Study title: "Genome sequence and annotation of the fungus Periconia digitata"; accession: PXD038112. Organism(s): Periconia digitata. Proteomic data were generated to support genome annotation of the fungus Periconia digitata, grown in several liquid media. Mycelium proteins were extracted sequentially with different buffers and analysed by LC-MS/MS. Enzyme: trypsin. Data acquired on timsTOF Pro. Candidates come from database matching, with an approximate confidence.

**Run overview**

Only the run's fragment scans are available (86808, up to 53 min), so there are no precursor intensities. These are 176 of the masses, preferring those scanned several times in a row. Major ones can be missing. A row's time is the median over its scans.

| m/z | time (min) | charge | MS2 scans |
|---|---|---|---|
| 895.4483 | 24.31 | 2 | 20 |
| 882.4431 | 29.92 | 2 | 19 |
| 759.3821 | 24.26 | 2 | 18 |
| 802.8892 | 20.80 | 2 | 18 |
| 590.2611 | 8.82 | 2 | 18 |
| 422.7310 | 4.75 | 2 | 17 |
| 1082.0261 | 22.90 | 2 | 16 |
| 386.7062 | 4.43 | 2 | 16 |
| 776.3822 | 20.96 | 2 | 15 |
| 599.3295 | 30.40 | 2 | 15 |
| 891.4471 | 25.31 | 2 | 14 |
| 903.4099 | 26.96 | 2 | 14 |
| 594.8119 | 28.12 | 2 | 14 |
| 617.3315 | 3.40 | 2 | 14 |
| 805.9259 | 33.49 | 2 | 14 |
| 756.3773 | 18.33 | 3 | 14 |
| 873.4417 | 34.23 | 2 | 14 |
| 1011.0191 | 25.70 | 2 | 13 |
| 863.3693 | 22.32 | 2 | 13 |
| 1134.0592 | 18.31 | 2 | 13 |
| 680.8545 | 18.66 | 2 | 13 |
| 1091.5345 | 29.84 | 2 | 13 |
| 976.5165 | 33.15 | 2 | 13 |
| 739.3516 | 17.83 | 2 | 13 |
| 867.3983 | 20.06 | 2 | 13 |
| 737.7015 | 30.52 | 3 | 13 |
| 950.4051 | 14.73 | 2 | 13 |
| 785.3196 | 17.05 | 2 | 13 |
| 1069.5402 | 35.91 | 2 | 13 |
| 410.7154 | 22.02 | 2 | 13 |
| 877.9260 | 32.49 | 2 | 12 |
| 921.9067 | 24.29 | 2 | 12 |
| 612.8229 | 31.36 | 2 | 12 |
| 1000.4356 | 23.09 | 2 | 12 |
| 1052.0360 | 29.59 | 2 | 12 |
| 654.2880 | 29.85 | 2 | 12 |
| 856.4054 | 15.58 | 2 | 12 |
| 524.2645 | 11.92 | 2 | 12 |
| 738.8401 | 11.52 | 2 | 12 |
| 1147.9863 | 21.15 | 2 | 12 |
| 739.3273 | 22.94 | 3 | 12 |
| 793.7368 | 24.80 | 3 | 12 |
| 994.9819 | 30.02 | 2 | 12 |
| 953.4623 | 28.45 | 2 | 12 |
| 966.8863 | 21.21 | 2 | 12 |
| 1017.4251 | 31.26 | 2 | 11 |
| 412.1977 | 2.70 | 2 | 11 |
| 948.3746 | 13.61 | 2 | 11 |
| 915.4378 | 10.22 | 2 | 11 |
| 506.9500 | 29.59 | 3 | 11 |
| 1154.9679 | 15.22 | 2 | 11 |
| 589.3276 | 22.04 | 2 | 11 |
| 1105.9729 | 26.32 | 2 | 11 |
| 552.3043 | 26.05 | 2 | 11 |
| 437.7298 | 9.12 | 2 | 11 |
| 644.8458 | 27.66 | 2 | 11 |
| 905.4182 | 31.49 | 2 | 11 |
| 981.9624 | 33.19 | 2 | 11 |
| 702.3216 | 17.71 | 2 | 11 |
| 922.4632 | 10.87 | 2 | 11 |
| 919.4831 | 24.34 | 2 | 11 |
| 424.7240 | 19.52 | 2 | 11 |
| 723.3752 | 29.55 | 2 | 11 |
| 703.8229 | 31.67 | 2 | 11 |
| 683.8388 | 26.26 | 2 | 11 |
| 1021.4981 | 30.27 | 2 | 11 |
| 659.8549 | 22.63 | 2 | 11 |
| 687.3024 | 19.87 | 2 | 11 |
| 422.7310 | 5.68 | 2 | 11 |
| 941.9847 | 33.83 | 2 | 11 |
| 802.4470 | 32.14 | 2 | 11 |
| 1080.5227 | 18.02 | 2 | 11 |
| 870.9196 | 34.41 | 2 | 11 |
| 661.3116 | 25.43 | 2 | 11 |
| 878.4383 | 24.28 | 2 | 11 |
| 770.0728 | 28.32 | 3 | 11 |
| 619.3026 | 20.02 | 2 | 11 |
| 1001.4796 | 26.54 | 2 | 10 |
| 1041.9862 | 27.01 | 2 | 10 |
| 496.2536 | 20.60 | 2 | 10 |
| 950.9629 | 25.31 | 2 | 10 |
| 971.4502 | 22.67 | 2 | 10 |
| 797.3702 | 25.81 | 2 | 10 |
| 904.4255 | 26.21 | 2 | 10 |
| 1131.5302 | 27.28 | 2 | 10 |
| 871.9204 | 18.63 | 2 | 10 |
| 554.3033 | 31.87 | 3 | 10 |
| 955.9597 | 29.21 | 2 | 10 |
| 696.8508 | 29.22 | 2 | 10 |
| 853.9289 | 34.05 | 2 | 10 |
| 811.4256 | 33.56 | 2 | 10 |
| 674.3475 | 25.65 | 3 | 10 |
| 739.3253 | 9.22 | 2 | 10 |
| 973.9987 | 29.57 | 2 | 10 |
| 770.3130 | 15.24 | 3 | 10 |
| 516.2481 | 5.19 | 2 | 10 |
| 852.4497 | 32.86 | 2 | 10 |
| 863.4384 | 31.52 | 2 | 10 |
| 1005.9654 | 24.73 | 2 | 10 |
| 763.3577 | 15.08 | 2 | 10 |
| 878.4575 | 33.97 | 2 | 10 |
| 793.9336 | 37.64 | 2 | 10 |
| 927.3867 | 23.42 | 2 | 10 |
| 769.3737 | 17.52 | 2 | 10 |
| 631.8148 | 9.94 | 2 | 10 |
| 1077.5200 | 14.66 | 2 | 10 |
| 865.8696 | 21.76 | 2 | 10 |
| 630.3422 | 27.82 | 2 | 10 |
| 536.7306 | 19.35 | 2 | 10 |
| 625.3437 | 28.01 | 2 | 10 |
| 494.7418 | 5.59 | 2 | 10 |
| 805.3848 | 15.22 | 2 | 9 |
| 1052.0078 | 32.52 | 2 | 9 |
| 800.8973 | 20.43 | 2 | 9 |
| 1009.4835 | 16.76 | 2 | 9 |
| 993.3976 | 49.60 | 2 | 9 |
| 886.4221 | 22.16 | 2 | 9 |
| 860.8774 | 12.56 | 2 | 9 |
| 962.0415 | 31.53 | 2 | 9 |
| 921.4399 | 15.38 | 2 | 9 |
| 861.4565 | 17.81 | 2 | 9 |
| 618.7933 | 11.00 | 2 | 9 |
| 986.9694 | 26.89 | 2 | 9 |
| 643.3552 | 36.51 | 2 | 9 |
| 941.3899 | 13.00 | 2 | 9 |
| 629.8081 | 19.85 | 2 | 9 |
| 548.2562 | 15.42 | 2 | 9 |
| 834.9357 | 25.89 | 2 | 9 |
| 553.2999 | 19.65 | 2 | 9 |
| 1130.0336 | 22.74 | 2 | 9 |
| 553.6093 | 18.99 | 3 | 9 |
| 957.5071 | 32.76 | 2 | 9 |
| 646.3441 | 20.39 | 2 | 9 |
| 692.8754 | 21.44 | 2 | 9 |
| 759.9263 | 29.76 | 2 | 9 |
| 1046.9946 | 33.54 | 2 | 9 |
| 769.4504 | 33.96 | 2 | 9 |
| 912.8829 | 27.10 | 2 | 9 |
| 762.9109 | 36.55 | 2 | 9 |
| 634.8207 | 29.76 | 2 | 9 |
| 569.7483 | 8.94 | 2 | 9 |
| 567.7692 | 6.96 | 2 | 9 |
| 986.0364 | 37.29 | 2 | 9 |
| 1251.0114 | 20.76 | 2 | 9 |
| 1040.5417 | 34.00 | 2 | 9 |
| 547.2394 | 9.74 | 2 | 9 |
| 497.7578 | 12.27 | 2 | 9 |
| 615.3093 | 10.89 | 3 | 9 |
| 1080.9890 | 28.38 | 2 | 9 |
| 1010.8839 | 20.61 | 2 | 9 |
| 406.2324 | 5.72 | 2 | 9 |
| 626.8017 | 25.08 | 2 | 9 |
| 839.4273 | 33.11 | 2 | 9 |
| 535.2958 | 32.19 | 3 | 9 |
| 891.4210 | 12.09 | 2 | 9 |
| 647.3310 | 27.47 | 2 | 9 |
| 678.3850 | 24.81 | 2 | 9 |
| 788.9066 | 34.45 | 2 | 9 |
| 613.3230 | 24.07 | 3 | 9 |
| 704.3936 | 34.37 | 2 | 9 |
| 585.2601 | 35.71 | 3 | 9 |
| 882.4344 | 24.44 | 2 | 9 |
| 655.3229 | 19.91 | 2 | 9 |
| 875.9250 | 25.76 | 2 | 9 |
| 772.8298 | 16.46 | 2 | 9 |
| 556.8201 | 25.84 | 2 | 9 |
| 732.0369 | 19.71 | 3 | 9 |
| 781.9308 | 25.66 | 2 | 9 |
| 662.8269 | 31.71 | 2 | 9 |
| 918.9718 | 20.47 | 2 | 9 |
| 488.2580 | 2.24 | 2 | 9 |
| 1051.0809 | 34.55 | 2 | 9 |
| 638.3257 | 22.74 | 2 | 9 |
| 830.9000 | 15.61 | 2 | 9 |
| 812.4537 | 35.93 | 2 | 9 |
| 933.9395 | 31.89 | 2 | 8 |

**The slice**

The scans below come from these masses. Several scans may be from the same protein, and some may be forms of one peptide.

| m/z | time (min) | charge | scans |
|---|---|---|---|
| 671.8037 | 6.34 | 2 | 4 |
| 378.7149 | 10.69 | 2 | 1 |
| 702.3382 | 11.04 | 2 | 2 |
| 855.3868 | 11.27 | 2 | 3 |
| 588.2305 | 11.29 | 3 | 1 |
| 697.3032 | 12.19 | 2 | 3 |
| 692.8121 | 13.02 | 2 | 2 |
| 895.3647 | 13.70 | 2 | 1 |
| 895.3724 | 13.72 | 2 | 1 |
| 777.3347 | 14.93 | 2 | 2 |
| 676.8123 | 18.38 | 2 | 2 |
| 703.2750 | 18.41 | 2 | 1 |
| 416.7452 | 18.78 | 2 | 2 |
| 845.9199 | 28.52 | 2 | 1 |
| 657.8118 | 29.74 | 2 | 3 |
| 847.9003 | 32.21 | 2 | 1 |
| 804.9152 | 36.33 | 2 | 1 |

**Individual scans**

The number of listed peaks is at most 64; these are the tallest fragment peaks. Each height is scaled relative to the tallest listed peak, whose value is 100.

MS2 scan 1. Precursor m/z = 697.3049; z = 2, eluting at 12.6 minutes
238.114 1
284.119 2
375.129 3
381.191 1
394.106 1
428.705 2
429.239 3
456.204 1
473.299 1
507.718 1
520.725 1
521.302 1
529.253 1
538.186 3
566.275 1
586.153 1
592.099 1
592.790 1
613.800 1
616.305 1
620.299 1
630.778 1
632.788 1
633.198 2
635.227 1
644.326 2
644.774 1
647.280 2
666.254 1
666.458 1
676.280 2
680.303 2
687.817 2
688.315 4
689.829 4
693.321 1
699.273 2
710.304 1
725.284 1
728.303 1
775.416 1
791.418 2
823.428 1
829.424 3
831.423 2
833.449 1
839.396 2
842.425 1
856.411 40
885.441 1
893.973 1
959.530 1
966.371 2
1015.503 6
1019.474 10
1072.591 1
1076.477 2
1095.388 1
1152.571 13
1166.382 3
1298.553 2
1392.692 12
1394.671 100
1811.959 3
Fragment matches: 375.129: b3 | 428.705: y8^2+ | 429.239: y4 | 538.186: b4 | 630.778: y11-H2O^2+ | 635.227: b5 | 644.326: y6 | 839.396: y8-NH3 | 856.411: y8 | 1019.474: y9
Likeliest peptide: DC[Carbamidomethyl]VYPDSQPGQK (prob. 90%)
Protein: Zn(2)-C6 fungal-type domain-containing protein (PDIGIT_LOCUS10667, A0A9W4UKW2)

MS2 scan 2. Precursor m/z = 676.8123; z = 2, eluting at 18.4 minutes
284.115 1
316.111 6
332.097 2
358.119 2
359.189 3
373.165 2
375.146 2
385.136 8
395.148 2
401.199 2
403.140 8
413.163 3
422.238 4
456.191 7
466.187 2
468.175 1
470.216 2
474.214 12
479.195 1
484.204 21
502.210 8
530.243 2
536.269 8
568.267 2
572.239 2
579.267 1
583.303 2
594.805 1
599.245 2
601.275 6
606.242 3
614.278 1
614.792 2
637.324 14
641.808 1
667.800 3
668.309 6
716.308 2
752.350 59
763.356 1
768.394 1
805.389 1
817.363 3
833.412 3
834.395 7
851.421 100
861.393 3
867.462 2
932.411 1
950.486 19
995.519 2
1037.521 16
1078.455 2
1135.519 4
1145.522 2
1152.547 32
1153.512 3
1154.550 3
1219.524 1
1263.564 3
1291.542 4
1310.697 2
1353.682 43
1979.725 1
Fragment matches: 316.111: b3 | 375.146: a4 | 385.136: b4-H2O | 401.199: internal-DSVV | 403.140: b4 | 422.238: y3 | 474.214: a5 | 484.204: b5-H2O | 502.210: b5 | 536.269: y4 | 568.267: y10-NH3^2+ | 601.275: b6 | 637.324: y5 | 667.800: precursor-H2O^2+ | 668.309: precursor-NH3^2+ | 716.308: b7 | 752.350: y6 | 817.363: b8 | 833.412: y7-H2O | 834.395: y7-NH3 | 851.421: y7 | 950.486: y8 | 1037.521: y9 | 1078.455: b10 | 1135.519: y10-NH3 | 1152.547: y10 | 1263.564: y11-H2O
Likeliest peptide: AEDSVVDTNFQK (prob. 99%)
Protein: Major facilitator superfamily (MFS) profile domain-containing protein (PDIGIT_LOCUS11142, A0A9W4UL78)

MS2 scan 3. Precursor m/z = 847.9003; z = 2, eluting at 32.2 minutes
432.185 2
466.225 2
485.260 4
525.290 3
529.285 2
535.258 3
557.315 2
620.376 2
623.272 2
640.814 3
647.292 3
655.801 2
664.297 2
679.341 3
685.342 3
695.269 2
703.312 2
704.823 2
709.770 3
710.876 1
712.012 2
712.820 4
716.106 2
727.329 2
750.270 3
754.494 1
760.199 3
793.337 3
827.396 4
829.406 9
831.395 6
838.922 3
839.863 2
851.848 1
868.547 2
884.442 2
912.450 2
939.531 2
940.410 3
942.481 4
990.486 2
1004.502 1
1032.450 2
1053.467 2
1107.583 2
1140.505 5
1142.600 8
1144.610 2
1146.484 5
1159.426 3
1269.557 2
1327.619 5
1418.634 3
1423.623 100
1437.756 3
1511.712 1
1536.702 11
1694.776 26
Fragment matches: 535.258: y4 | 664.297: y5 | 703.312: y12-H2O^2+ | 793.337: y6 | 884.442: b9-H2O | 940.410: y7 | 1053.467: y8 | 1140.505: y9 | 1269.557: y10 | 1423.623: y12 | 1536.702: y13 | 1694.776: precursor
Likeliest peptide: TGLPGESIFEEEQMK (prob. 99%)
Protein: Uncharacterized protein (PDIGIT_LOCUS12496, A0A9W4UNR6)

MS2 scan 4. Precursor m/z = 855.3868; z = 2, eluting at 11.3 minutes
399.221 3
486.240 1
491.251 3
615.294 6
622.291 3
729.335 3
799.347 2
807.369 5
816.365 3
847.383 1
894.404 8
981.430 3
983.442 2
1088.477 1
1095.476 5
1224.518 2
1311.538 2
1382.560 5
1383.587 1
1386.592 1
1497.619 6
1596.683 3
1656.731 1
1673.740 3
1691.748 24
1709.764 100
Fragment matches: 399.221: b4 | 491.251: y4 | 615.294: b6 | 622.291: y5 | 729.335: b7 | 799.347: b8-NH3 | 807.369: y7 | 816.365: b8 | 894.404: y8 | 981.430: y9 | 1088.477: b11 | 1095.476: y10 | 1224.518: y11 | 1311.538: y12 | 1497.619: y14 | 1596.683: y15 | 1709.764: precursor
Likeliest peptide: IVDASENSSGQMNTTR (prob. 99%)
Protein: Major facilitator superfamily (MFS) profile domain-containing protein (PDIGIT_LOCUS11142, A0A9W4UL78)

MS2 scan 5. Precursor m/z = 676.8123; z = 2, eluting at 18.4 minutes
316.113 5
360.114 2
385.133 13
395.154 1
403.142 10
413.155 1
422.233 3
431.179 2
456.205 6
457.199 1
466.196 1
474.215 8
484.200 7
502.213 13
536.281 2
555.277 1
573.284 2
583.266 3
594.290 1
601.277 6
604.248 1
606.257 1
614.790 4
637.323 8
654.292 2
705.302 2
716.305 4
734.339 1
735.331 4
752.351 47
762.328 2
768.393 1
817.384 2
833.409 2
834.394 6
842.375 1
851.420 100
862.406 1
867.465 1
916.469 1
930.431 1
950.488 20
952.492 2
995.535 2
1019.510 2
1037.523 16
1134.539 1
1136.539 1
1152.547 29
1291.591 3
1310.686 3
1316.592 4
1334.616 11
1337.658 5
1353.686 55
Same precursor as scan 2 and at about the same time. The peaks in common include that scan's y3, y4, y5, y6, y7, y8, y9 and y10.
Fragment matches: 316.113: b3 | 385.133: b4-H2O | 403.142: b4 | 422.233: y3 | 474.215: a5 | 484.200: b5-H2O | 502.213: b5 | 536.281: y4 | 573.284: a6 | 583.266: b6-H2O | 601.277: b6 | 637.323: y5 | 716.305: b7 | 734.339: y6-H2O | 735.331: y6-NH3 | 752.351: y6 | 833.409: y7-H2O | 834.394: y7-NH3 | 851.420: y7 | 950.488: y8 | 1019.510: y9-H2O | 1037.523: y9 | 1134.539: y10-H2O | 1152.547: y10
Likeliest peptide: AEDSVVDTNFQK (prob. 99%)
Protein: Major facilitator superfamily (MFS) profile domain-containing protein (PDIGIT_LOCUS11142, A0A9W4UL78)

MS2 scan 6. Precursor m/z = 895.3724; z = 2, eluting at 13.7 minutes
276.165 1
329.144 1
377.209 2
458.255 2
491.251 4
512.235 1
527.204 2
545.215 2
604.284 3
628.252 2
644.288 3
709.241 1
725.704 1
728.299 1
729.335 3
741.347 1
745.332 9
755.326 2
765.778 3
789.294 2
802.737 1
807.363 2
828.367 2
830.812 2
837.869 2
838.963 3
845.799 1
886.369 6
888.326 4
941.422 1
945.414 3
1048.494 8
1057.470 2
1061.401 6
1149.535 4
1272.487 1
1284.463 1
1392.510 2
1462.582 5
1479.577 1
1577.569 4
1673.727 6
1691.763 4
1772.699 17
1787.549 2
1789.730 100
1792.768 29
Against scan 4, this peptide measures about 79.97 Da heavier. The peaks in common include scan 4's b7, y4 and y7. Shifted by that mass: that scan's y9 to 1061.401, y14 to 1577.569.
Fragment matches: 276.165: y2 | 377.209: y3 | 491.251: y4 | 604.284: y5-H2O | 729.335: b7 | 789.294: y14^2+ | 807.363: y7 | 886.369: precursor-H2O^2+ | 1061.401: y9 | 1462.582: y13 | 1479.577: y14-H3PO4 | 1577.569: y14 | 1789.730: precursor
Likeliest peptide: IVDASENSS[Phospho]GQMNTTR (prob. 50%); else IVDASENS[Phospho]SGQMNTTR (prob. 35%); else something else (prob. 15%)
Protein: Major facilitator superfamily (MFS) profile domain-containing protein (PDIGIT_LOCUS11142, A0A9W4UL78)

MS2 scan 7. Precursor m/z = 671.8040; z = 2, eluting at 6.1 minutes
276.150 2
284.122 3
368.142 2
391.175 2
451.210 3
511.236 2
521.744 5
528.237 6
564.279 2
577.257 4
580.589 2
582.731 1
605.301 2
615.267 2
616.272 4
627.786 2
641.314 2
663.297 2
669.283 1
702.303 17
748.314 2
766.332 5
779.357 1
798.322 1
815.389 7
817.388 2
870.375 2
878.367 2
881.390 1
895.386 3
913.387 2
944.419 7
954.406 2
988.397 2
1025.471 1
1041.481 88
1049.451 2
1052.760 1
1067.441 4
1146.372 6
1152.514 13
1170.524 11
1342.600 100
Fragment matches: 276.150: y2 | 284.122: b3-H2O | 391.175: y3 | 528.237: b5 | 577.257: y10-NH3^2+ | 615.267: y5 | 627.786: y11-NH3^2+ | 641.314: b6 | 663.297: precursor-NH3^2+ | 702.303: y6 | 815.389: b8 | 944.419: y8 | 1041.481: y9 | 1049.451: b10-H2O | 1152.514: y10-H2O | 1170.524: y10 | 1342.600: precursor
Likeliest peptide: ATEPEISSHDEK (prob. 99%)
Protein: Major facilitator superfamily (MFS) profile domain-containing protein (PDIGIT_LOCUS11142, A0A9W4UL78)

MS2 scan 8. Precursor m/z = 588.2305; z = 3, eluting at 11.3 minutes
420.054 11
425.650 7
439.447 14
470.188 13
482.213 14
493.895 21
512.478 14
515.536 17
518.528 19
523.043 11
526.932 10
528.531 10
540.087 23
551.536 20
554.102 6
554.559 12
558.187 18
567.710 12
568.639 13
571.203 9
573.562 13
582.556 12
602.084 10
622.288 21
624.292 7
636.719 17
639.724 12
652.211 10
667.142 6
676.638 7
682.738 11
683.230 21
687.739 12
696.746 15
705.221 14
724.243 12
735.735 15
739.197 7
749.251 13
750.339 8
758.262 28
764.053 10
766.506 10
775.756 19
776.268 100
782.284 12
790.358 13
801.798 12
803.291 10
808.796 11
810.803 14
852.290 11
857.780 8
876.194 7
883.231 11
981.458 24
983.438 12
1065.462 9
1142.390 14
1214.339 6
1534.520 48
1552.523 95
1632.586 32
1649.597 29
Fragment matches: 482.213: y9-H2O^2+ | 582.556: precursor-NH3^3+ | 622.288: y5 | 682.738: y12^2+ | 775.756: y14^2+ | 790.358: y7-NH3 | 981.458: y9 | 1632.586: y15-NH3 | 1649.597: y15
Likeliest peptide: IVDASENSSGQMNTTR with an iron(III) ion in place of three protons (+52.911 Da) (unlocalised) (prob. 40%); else something else (prob. 60%)
Protein: Major facilitator superfamily (MFS) profile domain-containing protein (PDIGIT_LOCUS11142, A0A9W4UL78), if the peptide is right

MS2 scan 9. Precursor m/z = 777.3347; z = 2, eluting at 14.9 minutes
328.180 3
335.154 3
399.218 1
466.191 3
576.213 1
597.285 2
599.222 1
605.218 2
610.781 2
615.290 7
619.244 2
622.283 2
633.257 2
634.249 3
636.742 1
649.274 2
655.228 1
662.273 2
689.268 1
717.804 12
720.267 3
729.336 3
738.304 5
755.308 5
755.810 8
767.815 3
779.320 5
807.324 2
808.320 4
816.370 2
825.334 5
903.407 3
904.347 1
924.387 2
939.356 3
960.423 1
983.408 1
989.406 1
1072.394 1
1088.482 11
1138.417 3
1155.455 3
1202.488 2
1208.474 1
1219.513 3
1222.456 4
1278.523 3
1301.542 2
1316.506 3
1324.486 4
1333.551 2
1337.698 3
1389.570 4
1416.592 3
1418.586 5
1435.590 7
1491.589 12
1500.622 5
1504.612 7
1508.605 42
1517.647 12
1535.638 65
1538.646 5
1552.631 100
Compared with scan 4, this peptide measures about 156.10 Da lighter. Recurring here: scan 4's b4, b6, b7, b8 and b11. Shifted by that mass: scan 4's y4 to 335.154 (y3 here), y5 to 466.191 (y4 here), y8 to 738.304 (y7 here), y9 to 825.334 (y8 here), y12 to 1155.455 (y11 here).
Fragment matches: 328.180: b3 | 335.154: y3 | 399.218: b4 | 466.191: y4 | 597.285: b6-H2O | 615.290: b6 | 633.257: y6-H2O | 634.249: y6-NH3 | 729.336: b7 | 738.304: y7 | 807.324: y8-H2O | 808.320: y8-NH3 | 816.370: b8 | 825.334: y8 | 903.407: b9 | 960.423: b10 | 1088.482: b11 | 1138.417: y11-NH3 | 1155.455: y11 | 1202.488: b12-NH3 | 1208.474: y12-H2O | 1219.513: b12 | 1324.486: y13-NH3 | 1333.551: b13 | 1416.592: b14-H2O
Likeliest peptide: IVDASENSSGQMNTT (prob. 99%)
Protein: Major facilitator superfamily (MFS) profile domain-containing protein (PDIGIT_LOCUS11142, A0A9W4UL78)

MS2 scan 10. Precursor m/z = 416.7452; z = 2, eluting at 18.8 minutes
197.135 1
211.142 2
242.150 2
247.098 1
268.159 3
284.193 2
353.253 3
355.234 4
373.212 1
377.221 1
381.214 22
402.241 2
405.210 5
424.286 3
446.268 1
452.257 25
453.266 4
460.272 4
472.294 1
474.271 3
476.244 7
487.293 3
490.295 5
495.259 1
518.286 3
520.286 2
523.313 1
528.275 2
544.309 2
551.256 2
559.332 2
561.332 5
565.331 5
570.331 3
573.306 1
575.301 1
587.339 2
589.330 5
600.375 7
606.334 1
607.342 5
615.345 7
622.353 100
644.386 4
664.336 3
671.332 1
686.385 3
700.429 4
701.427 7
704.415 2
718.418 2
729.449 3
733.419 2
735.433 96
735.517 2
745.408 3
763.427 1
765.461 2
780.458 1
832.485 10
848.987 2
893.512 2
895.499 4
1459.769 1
Fragment matches: nothing assigned
Likeliest peptide: none found

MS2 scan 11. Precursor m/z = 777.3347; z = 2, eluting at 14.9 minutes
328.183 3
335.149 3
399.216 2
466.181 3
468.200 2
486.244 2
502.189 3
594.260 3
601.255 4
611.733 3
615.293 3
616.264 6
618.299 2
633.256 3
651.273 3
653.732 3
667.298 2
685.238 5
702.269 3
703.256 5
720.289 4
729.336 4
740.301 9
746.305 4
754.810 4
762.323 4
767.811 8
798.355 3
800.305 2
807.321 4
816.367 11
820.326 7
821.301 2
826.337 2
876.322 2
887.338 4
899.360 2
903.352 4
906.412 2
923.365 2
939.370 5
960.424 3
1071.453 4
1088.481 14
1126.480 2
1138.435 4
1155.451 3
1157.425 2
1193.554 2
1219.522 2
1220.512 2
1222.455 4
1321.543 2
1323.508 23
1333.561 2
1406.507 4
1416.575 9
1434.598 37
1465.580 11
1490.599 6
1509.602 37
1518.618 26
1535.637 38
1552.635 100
Same precursor as scan 9 and at about the same time. Recurring here: scan 9's b7, b8, b10, b11, b12, b13, y3 and y11.
Fragment matches: 328.183: b3 | 335.149: y3 | 399.216: b4 | 486.244: b5 | 594.260: y5 | 615.293: b6 | 633.256: y6-H2O | 651.273: y6 | 720.289: y7-H2O | 729.336: b7 | 798.355: b8-H2O | 807.321: y8-H2O | 816.367: b8 | 939.370: y9 | 960.424: b10 | 1071.453: b11-NH3 | 1088.481: b11 | 1138.435: y11-NH3 | 1155.451: y11 | 1219.522: b12 | 1323.508: y13-H2O | 1333.561: b13 | 1416.575: b14-H2O | 1434.598: b14
Likeliest peptide: IVDASENSSGQMNTT (prob. 99%)
Protein: Major facilitator superfamily (MFS) profile domain-containing protein (PDIGIT_LOCUS11142, A0A9W4UL78)

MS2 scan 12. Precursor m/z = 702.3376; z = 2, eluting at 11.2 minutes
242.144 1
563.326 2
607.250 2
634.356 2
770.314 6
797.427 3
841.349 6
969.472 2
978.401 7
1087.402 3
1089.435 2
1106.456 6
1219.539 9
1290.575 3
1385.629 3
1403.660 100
Fragment matches: 563.326: b5 | 607.250: y5 | 634.356: b6 | 770.314: y6 | 797.427: b7 | 841.349: y7 | 969.472: b9 | 978.401: y8 | 1089.435: y9-NH3 | 1106.456: y9 | 1219.539: y10 | 1290.575: y11 | 1403.660: precursor
Likeliest peptide: LAIQHAYGDC[Carbamidomethyl]QK (prob. 99%)
Protein: Major facilitator superfamily (MFS) profile domain-containing protein (PDIGIT_LOCUS11142, A0A9W4UL78)

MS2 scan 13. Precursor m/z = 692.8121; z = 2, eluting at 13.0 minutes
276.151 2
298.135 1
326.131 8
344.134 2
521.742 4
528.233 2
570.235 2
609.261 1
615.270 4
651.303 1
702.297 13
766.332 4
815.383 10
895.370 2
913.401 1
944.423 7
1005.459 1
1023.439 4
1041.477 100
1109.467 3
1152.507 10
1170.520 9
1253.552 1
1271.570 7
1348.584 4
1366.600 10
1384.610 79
Against scan 7, this peptide measures about 42.02 Da heavier. The peaks in common include scan 7's y2, y5, y6, y8, y9 and y10.
Fragment matches: 276.151: y2 | 326.131: b3-H2O | 528.233: y4 | 570.235: b5 | 615.270: y5 | 651.303: internal-PEISSH | 702.297: y6 | 815.383: y7 | 944.423: y8 | 1041.477: y9 | 1109.467: b10 | 1152.507: y10-H2O | 1170.520: y10 | 1253.552: y11-H2O | 1271.570: y11 | 1384.610: precursor
Likeliest peptide: [Acetyl]-ATEPEISSHDEK (prob. 99%)
Protein: Major facilitator superfamily (MFS) profile domain-containing protein (PDIGIT_LOCUS11142, A0A9W4UL78)

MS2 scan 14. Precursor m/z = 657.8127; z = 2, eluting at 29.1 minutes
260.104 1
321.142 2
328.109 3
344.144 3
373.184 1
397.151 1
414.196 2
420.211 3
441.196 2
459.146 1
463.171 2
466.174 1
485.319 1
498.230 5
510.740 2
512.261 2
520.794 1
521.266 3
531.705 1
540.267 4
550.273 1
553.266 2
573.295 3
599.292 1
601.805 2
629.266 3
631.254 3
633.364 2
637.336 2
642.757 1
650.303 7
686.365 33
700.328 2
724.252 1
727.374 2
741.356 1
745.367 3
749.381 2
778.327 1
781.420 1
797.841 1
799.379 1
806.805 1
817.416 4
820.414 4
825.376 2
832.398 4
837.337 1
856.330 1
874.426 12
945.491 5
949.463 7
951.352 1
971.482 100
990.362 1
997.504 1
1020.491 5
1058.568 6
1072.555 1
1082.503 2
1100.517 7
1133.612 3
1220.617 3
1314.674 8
Fragment matches: 344.144: b3 | 441.196: b4 | 540.267: internal-PDDLV | 629.266: b6 | 686.365: y6 | 817.416: y7 | 874.426: y8 | 971.482: y9 | 1082.503: y10-H2O | 1100.517: y10
Likeliest peptide: DVEPGMPDDLVK (prob. 90%)
Protein: Uncharacterized protein (PDIGIT_LOCUS12496, A0A9W4UNR6)

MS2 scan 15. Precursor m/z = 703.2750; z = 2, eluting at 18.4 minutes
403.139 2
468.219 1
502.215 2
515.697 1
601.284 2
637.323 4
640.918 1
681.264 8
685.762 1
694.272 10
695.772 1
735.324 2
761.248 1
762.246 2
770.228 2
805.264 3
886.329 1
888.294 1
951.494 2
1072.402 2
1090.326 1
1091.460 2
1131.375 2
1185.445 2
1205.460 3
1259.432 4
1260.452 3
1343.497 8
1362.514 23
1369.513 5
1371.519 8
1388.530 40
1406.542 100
Fragment matches: 403.139: b4 | 502.215: b5 | 601.284: b6 | 637.323: y5 | 694.272: precursor-H2O^2+ | 805.264: y6 | 886.329: y7-H2O | 1131.375: b10 | 1205.460: y10 | 1259.432: b11
Likeliest peptide: AEDSVVDTNFQK with an iron(III) ion in place of three protons (+52.911 Da) (unlocalised) (prob. 40%); else something else (prob. 60%)
Protein: Major facilitator superfamily (MFS) profile domain-containing protein (PDIGIT_LOCUS11142, A0A9W4UL78), if the peptide is right

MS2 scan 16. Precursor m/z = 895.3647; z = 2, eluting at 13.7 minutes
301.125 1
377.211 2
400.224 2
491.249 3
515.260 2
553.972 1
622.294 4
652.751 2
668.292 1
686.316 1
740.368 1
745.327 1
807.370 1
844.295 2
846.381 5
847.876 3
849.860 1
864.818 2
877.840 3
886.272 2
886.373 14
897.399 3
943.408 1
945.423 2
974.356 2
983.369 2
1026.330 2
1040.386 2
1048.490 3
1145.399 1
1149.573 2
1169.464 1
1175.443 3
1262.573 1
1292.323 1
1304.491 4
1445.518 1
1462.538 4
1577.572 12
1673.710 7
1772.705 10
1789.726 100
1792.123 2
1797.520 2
Against scan 4, the neutral mass is about 79.96 Da heavier. The peaks in common include scan 4's y4, y5 and y7. Moved by the same mass: scan 4's y8 to 974.356, y10 to 1175.443, y11 to 1304.491, y14 to 1577.572.
Fragment matches: 377.211: y3 | 491.249: y4 | 622.294: y5 | 652.751: y11^2+ | 807.370: y7 | 846.381: precursor-H3PO4^2+ | 886.373: precursor-H2O^2+ | 974.356: y8 | 983.369: b9 | 1040.386: b10 | 1175.443: y10 | 1304.491: y11 | 1445.518: y13-NH3 | 1462.538: y13 | 1577.572: y14 | 1789.726: precursor
Likeliest peptide: IVDASENSS[Phospho]GQMNTTR (prob. 80%); else IVDASENS[Phospho]SGQMNTTR (prob. 15%)
Protein: Major facilitator superfamily (MFS) profile domain-containing protein (PDIGIT_LOCUS11142, A0A9W4UL78)

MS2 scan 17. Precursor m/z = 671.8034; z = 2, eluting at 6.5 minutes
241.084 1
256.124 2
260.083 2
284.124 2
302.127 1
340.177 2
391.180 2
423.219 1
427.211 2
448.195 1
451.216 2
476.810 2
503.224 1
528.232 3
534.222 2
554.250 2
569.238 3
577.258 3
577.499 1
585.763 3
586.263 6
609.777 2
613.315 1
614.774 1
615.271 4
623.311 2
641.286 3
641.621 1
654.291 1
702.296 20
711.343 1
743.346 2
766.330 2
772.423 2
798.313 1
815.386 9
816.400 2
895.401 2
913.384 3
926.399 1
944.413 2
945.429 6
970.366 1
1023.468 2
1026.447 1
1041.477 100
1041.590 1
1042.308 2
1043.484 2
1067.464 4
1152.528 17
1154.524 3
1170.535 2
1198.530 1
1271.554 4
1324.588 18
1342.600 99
The same precursor as scan 7 and at about the same time. The peaks in common include scan 7's b5, b8, y3, y5, y6, y9 and y10.
Fragment matches: 284.124: b3-H2O | 391.180: y3 | 528.232: b5 | 577.258: y10-NH3^2+ | 585.763: y10^2+ | 615.271: y5 | 623.311: b6-H2O | 702.296: y6 | 815.386: b8 | 1023.468: y9-H2O | 1041.477: y9 | 1067.464: b10 | 1152.528: y10-H2O | 1170.535: y10 | 1271.554: y11 | 1342.600: precursor
Likeliest peptide: ATEPEISSHDEK (prob. 99%)
Protein: Major facilitator superfamily (MFS) profile domain-containing protein (PDIGIT_LOCUS11142, A0A9W4UL78)

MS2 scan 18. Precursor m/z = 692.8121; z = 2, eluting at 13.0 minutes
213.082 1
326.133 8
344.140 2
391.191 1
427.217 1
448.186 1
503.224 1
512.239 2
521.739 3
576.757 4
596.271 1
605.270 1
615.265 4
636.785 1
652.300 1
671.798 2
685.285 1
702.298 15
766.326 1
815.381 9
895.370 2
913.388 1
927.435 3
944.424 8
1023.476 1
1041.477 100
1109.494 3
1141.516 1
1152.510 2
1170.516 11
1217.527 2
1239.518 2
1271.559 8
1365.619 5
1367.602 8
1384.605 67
Same precursor as scan 13 and at about the same time. Shared peaks include scan 13's y5, y6, y7, y8, y9, y10 and y11.
Fragment matches: 326.133: b3-H2O | 344.140: b3 | 427.217: internal-PEIS | 512.239: y9-H2O^2+ | 576.757: y10-H2O^2+ | 615.265: y5 | 702.298: y6 | 815.381: y7 | 944.424: y8 | 1023.476: y9-H2O | 1041.477: y9 | 1152.510: y10-H2O | 1170.516: y10 | 1271.559: y11 | 1384.605: precursor
Likeliest peptide: [Acetyl]-ATEPEISSHDEK (prob. 99%)
Protein: Major facilitator superfamily (MFS) profile domain-containing protein (PDIGIT_LOCUS11142, A0A9W4UL78)

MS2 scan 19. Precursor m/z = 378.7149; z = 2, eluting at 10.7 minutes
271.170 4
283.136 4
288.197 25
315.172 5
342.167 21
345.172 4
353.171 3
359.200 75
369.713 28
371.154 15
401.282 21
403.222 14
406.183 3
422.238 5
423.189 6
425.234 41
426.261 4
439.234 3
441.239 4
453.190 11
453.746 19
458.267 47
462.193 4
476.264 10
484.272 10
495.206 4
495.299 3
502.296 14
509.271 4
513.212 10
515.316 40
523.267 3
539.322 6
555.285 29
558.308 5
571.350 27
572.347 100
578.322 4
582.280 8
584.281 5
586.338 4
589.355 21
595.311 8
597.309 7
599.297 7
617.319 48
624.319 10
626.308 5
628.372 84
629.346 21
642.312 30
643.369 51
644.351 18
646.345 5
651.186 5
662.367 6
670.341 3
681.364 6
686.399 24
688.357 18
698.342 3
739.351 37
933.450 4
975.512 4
Fragment matches: 271.170: a3 | 359.200: y3 | 369.713: precursor-H2O^2+ | 441.239: y4-NH3 | 458.267: y4 | 571.350: y5 | 628.372: y6
Likeliest peptide: QGIVPSR (prob. 90%)
Protein: Major facilitator superfamily (MFS) profile domain-containing protein (PDIGIT_LOCUS11142, A0A9W4UL78)

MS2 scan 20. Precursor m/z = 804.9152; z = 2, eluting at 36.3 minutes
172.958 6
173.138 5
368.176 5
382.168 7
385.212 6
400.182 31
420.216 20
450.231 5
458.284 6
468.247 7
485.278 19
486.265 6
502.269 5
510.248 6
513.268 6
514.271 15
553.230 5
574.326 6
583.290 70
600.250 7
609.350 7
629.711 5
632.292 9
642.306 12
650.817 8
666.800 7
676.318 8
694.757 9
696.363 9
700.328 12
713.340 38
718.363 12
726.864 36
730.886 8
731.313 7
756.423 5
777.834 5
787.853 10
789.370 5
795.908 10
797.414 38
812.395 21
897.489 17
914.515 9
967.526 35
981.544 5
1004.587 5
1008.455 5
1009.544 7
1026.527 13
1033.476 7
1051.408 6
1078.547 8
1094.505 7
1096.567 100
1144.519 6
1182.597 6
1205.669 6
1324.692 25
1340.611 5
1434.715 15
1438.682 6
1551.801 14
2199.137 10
Fragment matches: 382.168: b4-H2O | 400.182: b4 | 420.216: y3 | 513.268: b5 | 583.290: y4 | 642.306: b6 | 696.363: y5 | 713.340: b7 | 718.363: y12-NH3^2+ | 726.864: y12^2+ | 795.908: precursor-H2O^2+ | 797.414: y6 | 967.526: y8 | 1026.527: b10 | 1078.547: y9-H2O | 1096.567: y9 | 1324.692: y11 | 1434.715: y12-H2O | 1551.801: y13
Likeliest peptide: GVQDIEAVTIYWSK (prob. 99%)
Protein: Major facilitator superfamily (MFS) profile domain-containing protein (PDIGIT_LOCUS11142, A0A9W4UL78)

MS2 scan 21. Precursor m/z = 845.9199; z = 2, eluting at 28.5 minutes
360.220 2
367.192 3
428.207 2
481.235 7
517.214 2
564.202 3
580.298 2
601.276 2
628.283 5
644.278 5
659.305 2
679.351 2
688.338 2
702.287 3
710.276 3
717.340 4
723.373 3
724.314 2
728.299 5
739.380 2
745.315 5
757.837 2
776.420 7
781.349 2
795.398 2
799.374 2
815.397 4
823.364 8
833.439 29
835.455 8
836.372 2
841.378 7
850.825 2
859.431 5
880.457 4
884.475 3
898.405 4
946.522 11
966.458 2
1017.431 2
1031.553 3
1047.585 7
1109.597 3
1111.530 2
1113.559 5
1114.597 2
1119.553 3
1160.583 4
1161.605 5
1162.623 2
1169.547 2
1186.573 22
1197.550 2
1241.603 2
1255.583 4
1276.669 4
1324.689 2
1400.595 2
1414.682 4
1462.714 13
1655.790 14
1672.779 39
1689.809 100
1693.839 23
Fragment matches: 367.192: y3 | 481.235: y4 | 580.298: y5 | 644.278: b5 | 728.299: b6-NH3 | 745.315: b6 | 776.420: y7 | 795.398: y14^2+ | 833.439: y8 | 841.378: b7-NH3 | 898.405: b8-NH3 | 946.522: y9 | 1111.530: b10 | 1161.605: y11
Likeliest peptide: TQWNNTIGPVVNYGK (prob. 99%)
Protein: Uncharacterized protein (PDIGIT_LOCUS12496, A0A9W4UNR6)

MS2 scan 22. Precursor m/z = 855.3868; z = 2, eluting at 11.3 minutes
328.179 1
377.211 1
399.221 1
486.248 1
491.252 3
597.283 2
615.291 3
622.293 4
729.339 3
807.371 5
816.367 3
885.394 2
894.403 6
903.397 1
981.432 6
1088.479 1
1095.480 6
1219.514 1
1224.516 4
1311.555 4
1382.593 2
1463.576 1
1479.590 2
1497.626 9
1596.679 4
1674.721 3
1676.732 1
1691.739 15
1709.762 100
Same precursor as scan 4 and at about the same time. Shared peaks include that scan's y7, y8, y9, y10, y11, y12, y14 and y15.
Fragment matches: 328.179: b3 | 377.211: y3 | 399.221: b4 | 486.248: b5 | 491.252: y4 | 597.283: b6-H2O | 615.291: b6 | 622.293: y5 | 729.339: b7 | 807.371: y7 | 816.367: b8 | 885.394: b9-H2O | 894.403: y8 | 903.397: b9 | 981.432: y9 | 1088.479: b11 | 1095.480: y10 | 1219.514: b12 | 1224.516: y11 | 1311.555: y12 | 1382.593: y13 | 1479.590: y14-H2O | 1497.626: y14 | 1596.679: y15 | 1709.762: precursor
Likeliest peptide: IVDASENSSGQMNTTR (prob. 99%)
Protein: Major facilitator superfamily (MFS) profile domain-containing protein (PDIGIT_LOCUS11142, A0A9W4UL78)

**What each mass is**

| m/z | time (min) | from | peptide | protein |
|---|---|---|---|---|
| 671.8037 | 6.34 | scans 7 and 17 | ATEPEISSHDEK | Major facilitator superfamily (MFS) profile domain-containing protein (A0A9W4UL78) |
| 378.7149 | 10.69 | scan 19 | QGIVPSR | Major facilitator superfamily (MFS) profile domain-containing protein (A0A9W4UL78) |
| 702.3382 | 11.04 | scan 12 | LAIQHAYGDC[Carbamidomethyl]QK | Major facilitator superfamily (MFS) profile domain-containing protein (A0A9W4UL78) |
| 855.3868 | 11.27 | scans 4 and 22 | IVDASENSSGQMNTTR | Major facilitator superfamily (MFS) profile domain-containing protein (A0A9W4UL78) |
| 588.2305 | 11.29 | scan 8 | IVDASENSSGQMNTTR and an iron(III) ion in place of three protons (+52.911 Da), position not fixed by the fragments (only a guess) | Major facilitator superfamily (MFS) profile domain-containing protein (A0A9W4UL78), if the peptide is right |
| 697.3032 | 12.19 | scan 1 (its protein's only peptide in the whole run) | DC[Carbamidomethyl]VYPDSQPGQK | Zn(2)-C6 fungal-type domain-containing protein (A0A9W4UKW2) (rests on one peptide) |
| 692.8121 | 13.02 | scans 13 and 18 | [Acetyl]-ATEPEISSHDEK | Major facilitator superfamily (MFS) profile domain-containing protein (A0A9W4UL78) |
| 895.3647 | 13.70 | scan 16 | IVDASENSS[Phospho]GQMNTTR (site uncertain) | Major facilitator superfamily (MFS) profile domain-containing protein (A0A9W4UL78) |
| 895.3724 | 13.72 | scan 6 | IVDASENSS[Phospho]GQMNTTR (site uncertain) | Major facilitator superfamily (MFS) profile domain-containing protein (A0A9W4UL78) |
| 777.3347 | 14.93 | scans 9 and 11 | IVDASENSSGQMNTT | Major facilitator superfamily (MFS) profile domain-containing protein (A0A9W4UL78) |
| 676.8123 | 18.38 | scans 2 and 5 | AEDSVVDTNFQK | Major facilitator superfamily (MFS) profile domain-containing protein (A0A9W4UL78) |
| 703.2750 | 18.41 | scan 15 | AEDSVVDTNFQK and an iron(III) ion in place of three protons (+52.911 Da), position not fixed by the fragments (only a guess) | Major facilitator superfamily (MFS) profile domain-containing protein (A0A9W4UL78), if the peptide is right |
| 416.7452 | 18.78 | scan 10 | unknown | - |
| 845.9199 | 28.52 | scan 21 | TQWNNTIGPVVNYGK | Uncharacterized protein (A0A9W4UNR6) |
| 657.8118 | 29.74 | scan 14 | DVEPGMPDDLVK | Uncharacterized protein (A0A9W4UNR6) |
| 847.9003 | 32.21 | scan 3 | TGLPGESIFEEEQMK | Uncharacterized protein (A0A9W4UNR6) |
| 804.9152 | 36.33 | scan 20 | GVQDIEAVTIYWSK | Major facilitator superfamily (MFS) profile domain-containing protein (A0A9W4UL78) |

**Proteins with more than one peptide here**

- Scans 2, 4, 5, 6, 7, 9, 11, 12, 13, 16, 17, 18, 19, 20 and 22: 7 peptides of Major facilitator superfamily (MFS) profile domain-containing protein (PDIGIT_LOCUS11142, A0A9W4UL78). These scans cover residues 2-13, 21-62, 251-257 and 536-547 of its 583 residues. Scans 8 and 15 may belong here too.
- Scans 3, 14 and 21: 3 peptides of Uncharacterized protein (PDIGIT_LOCUS12496, A0A9W4UNR6). These scans cover residues 235-246 and 581-610 of its 626 residues.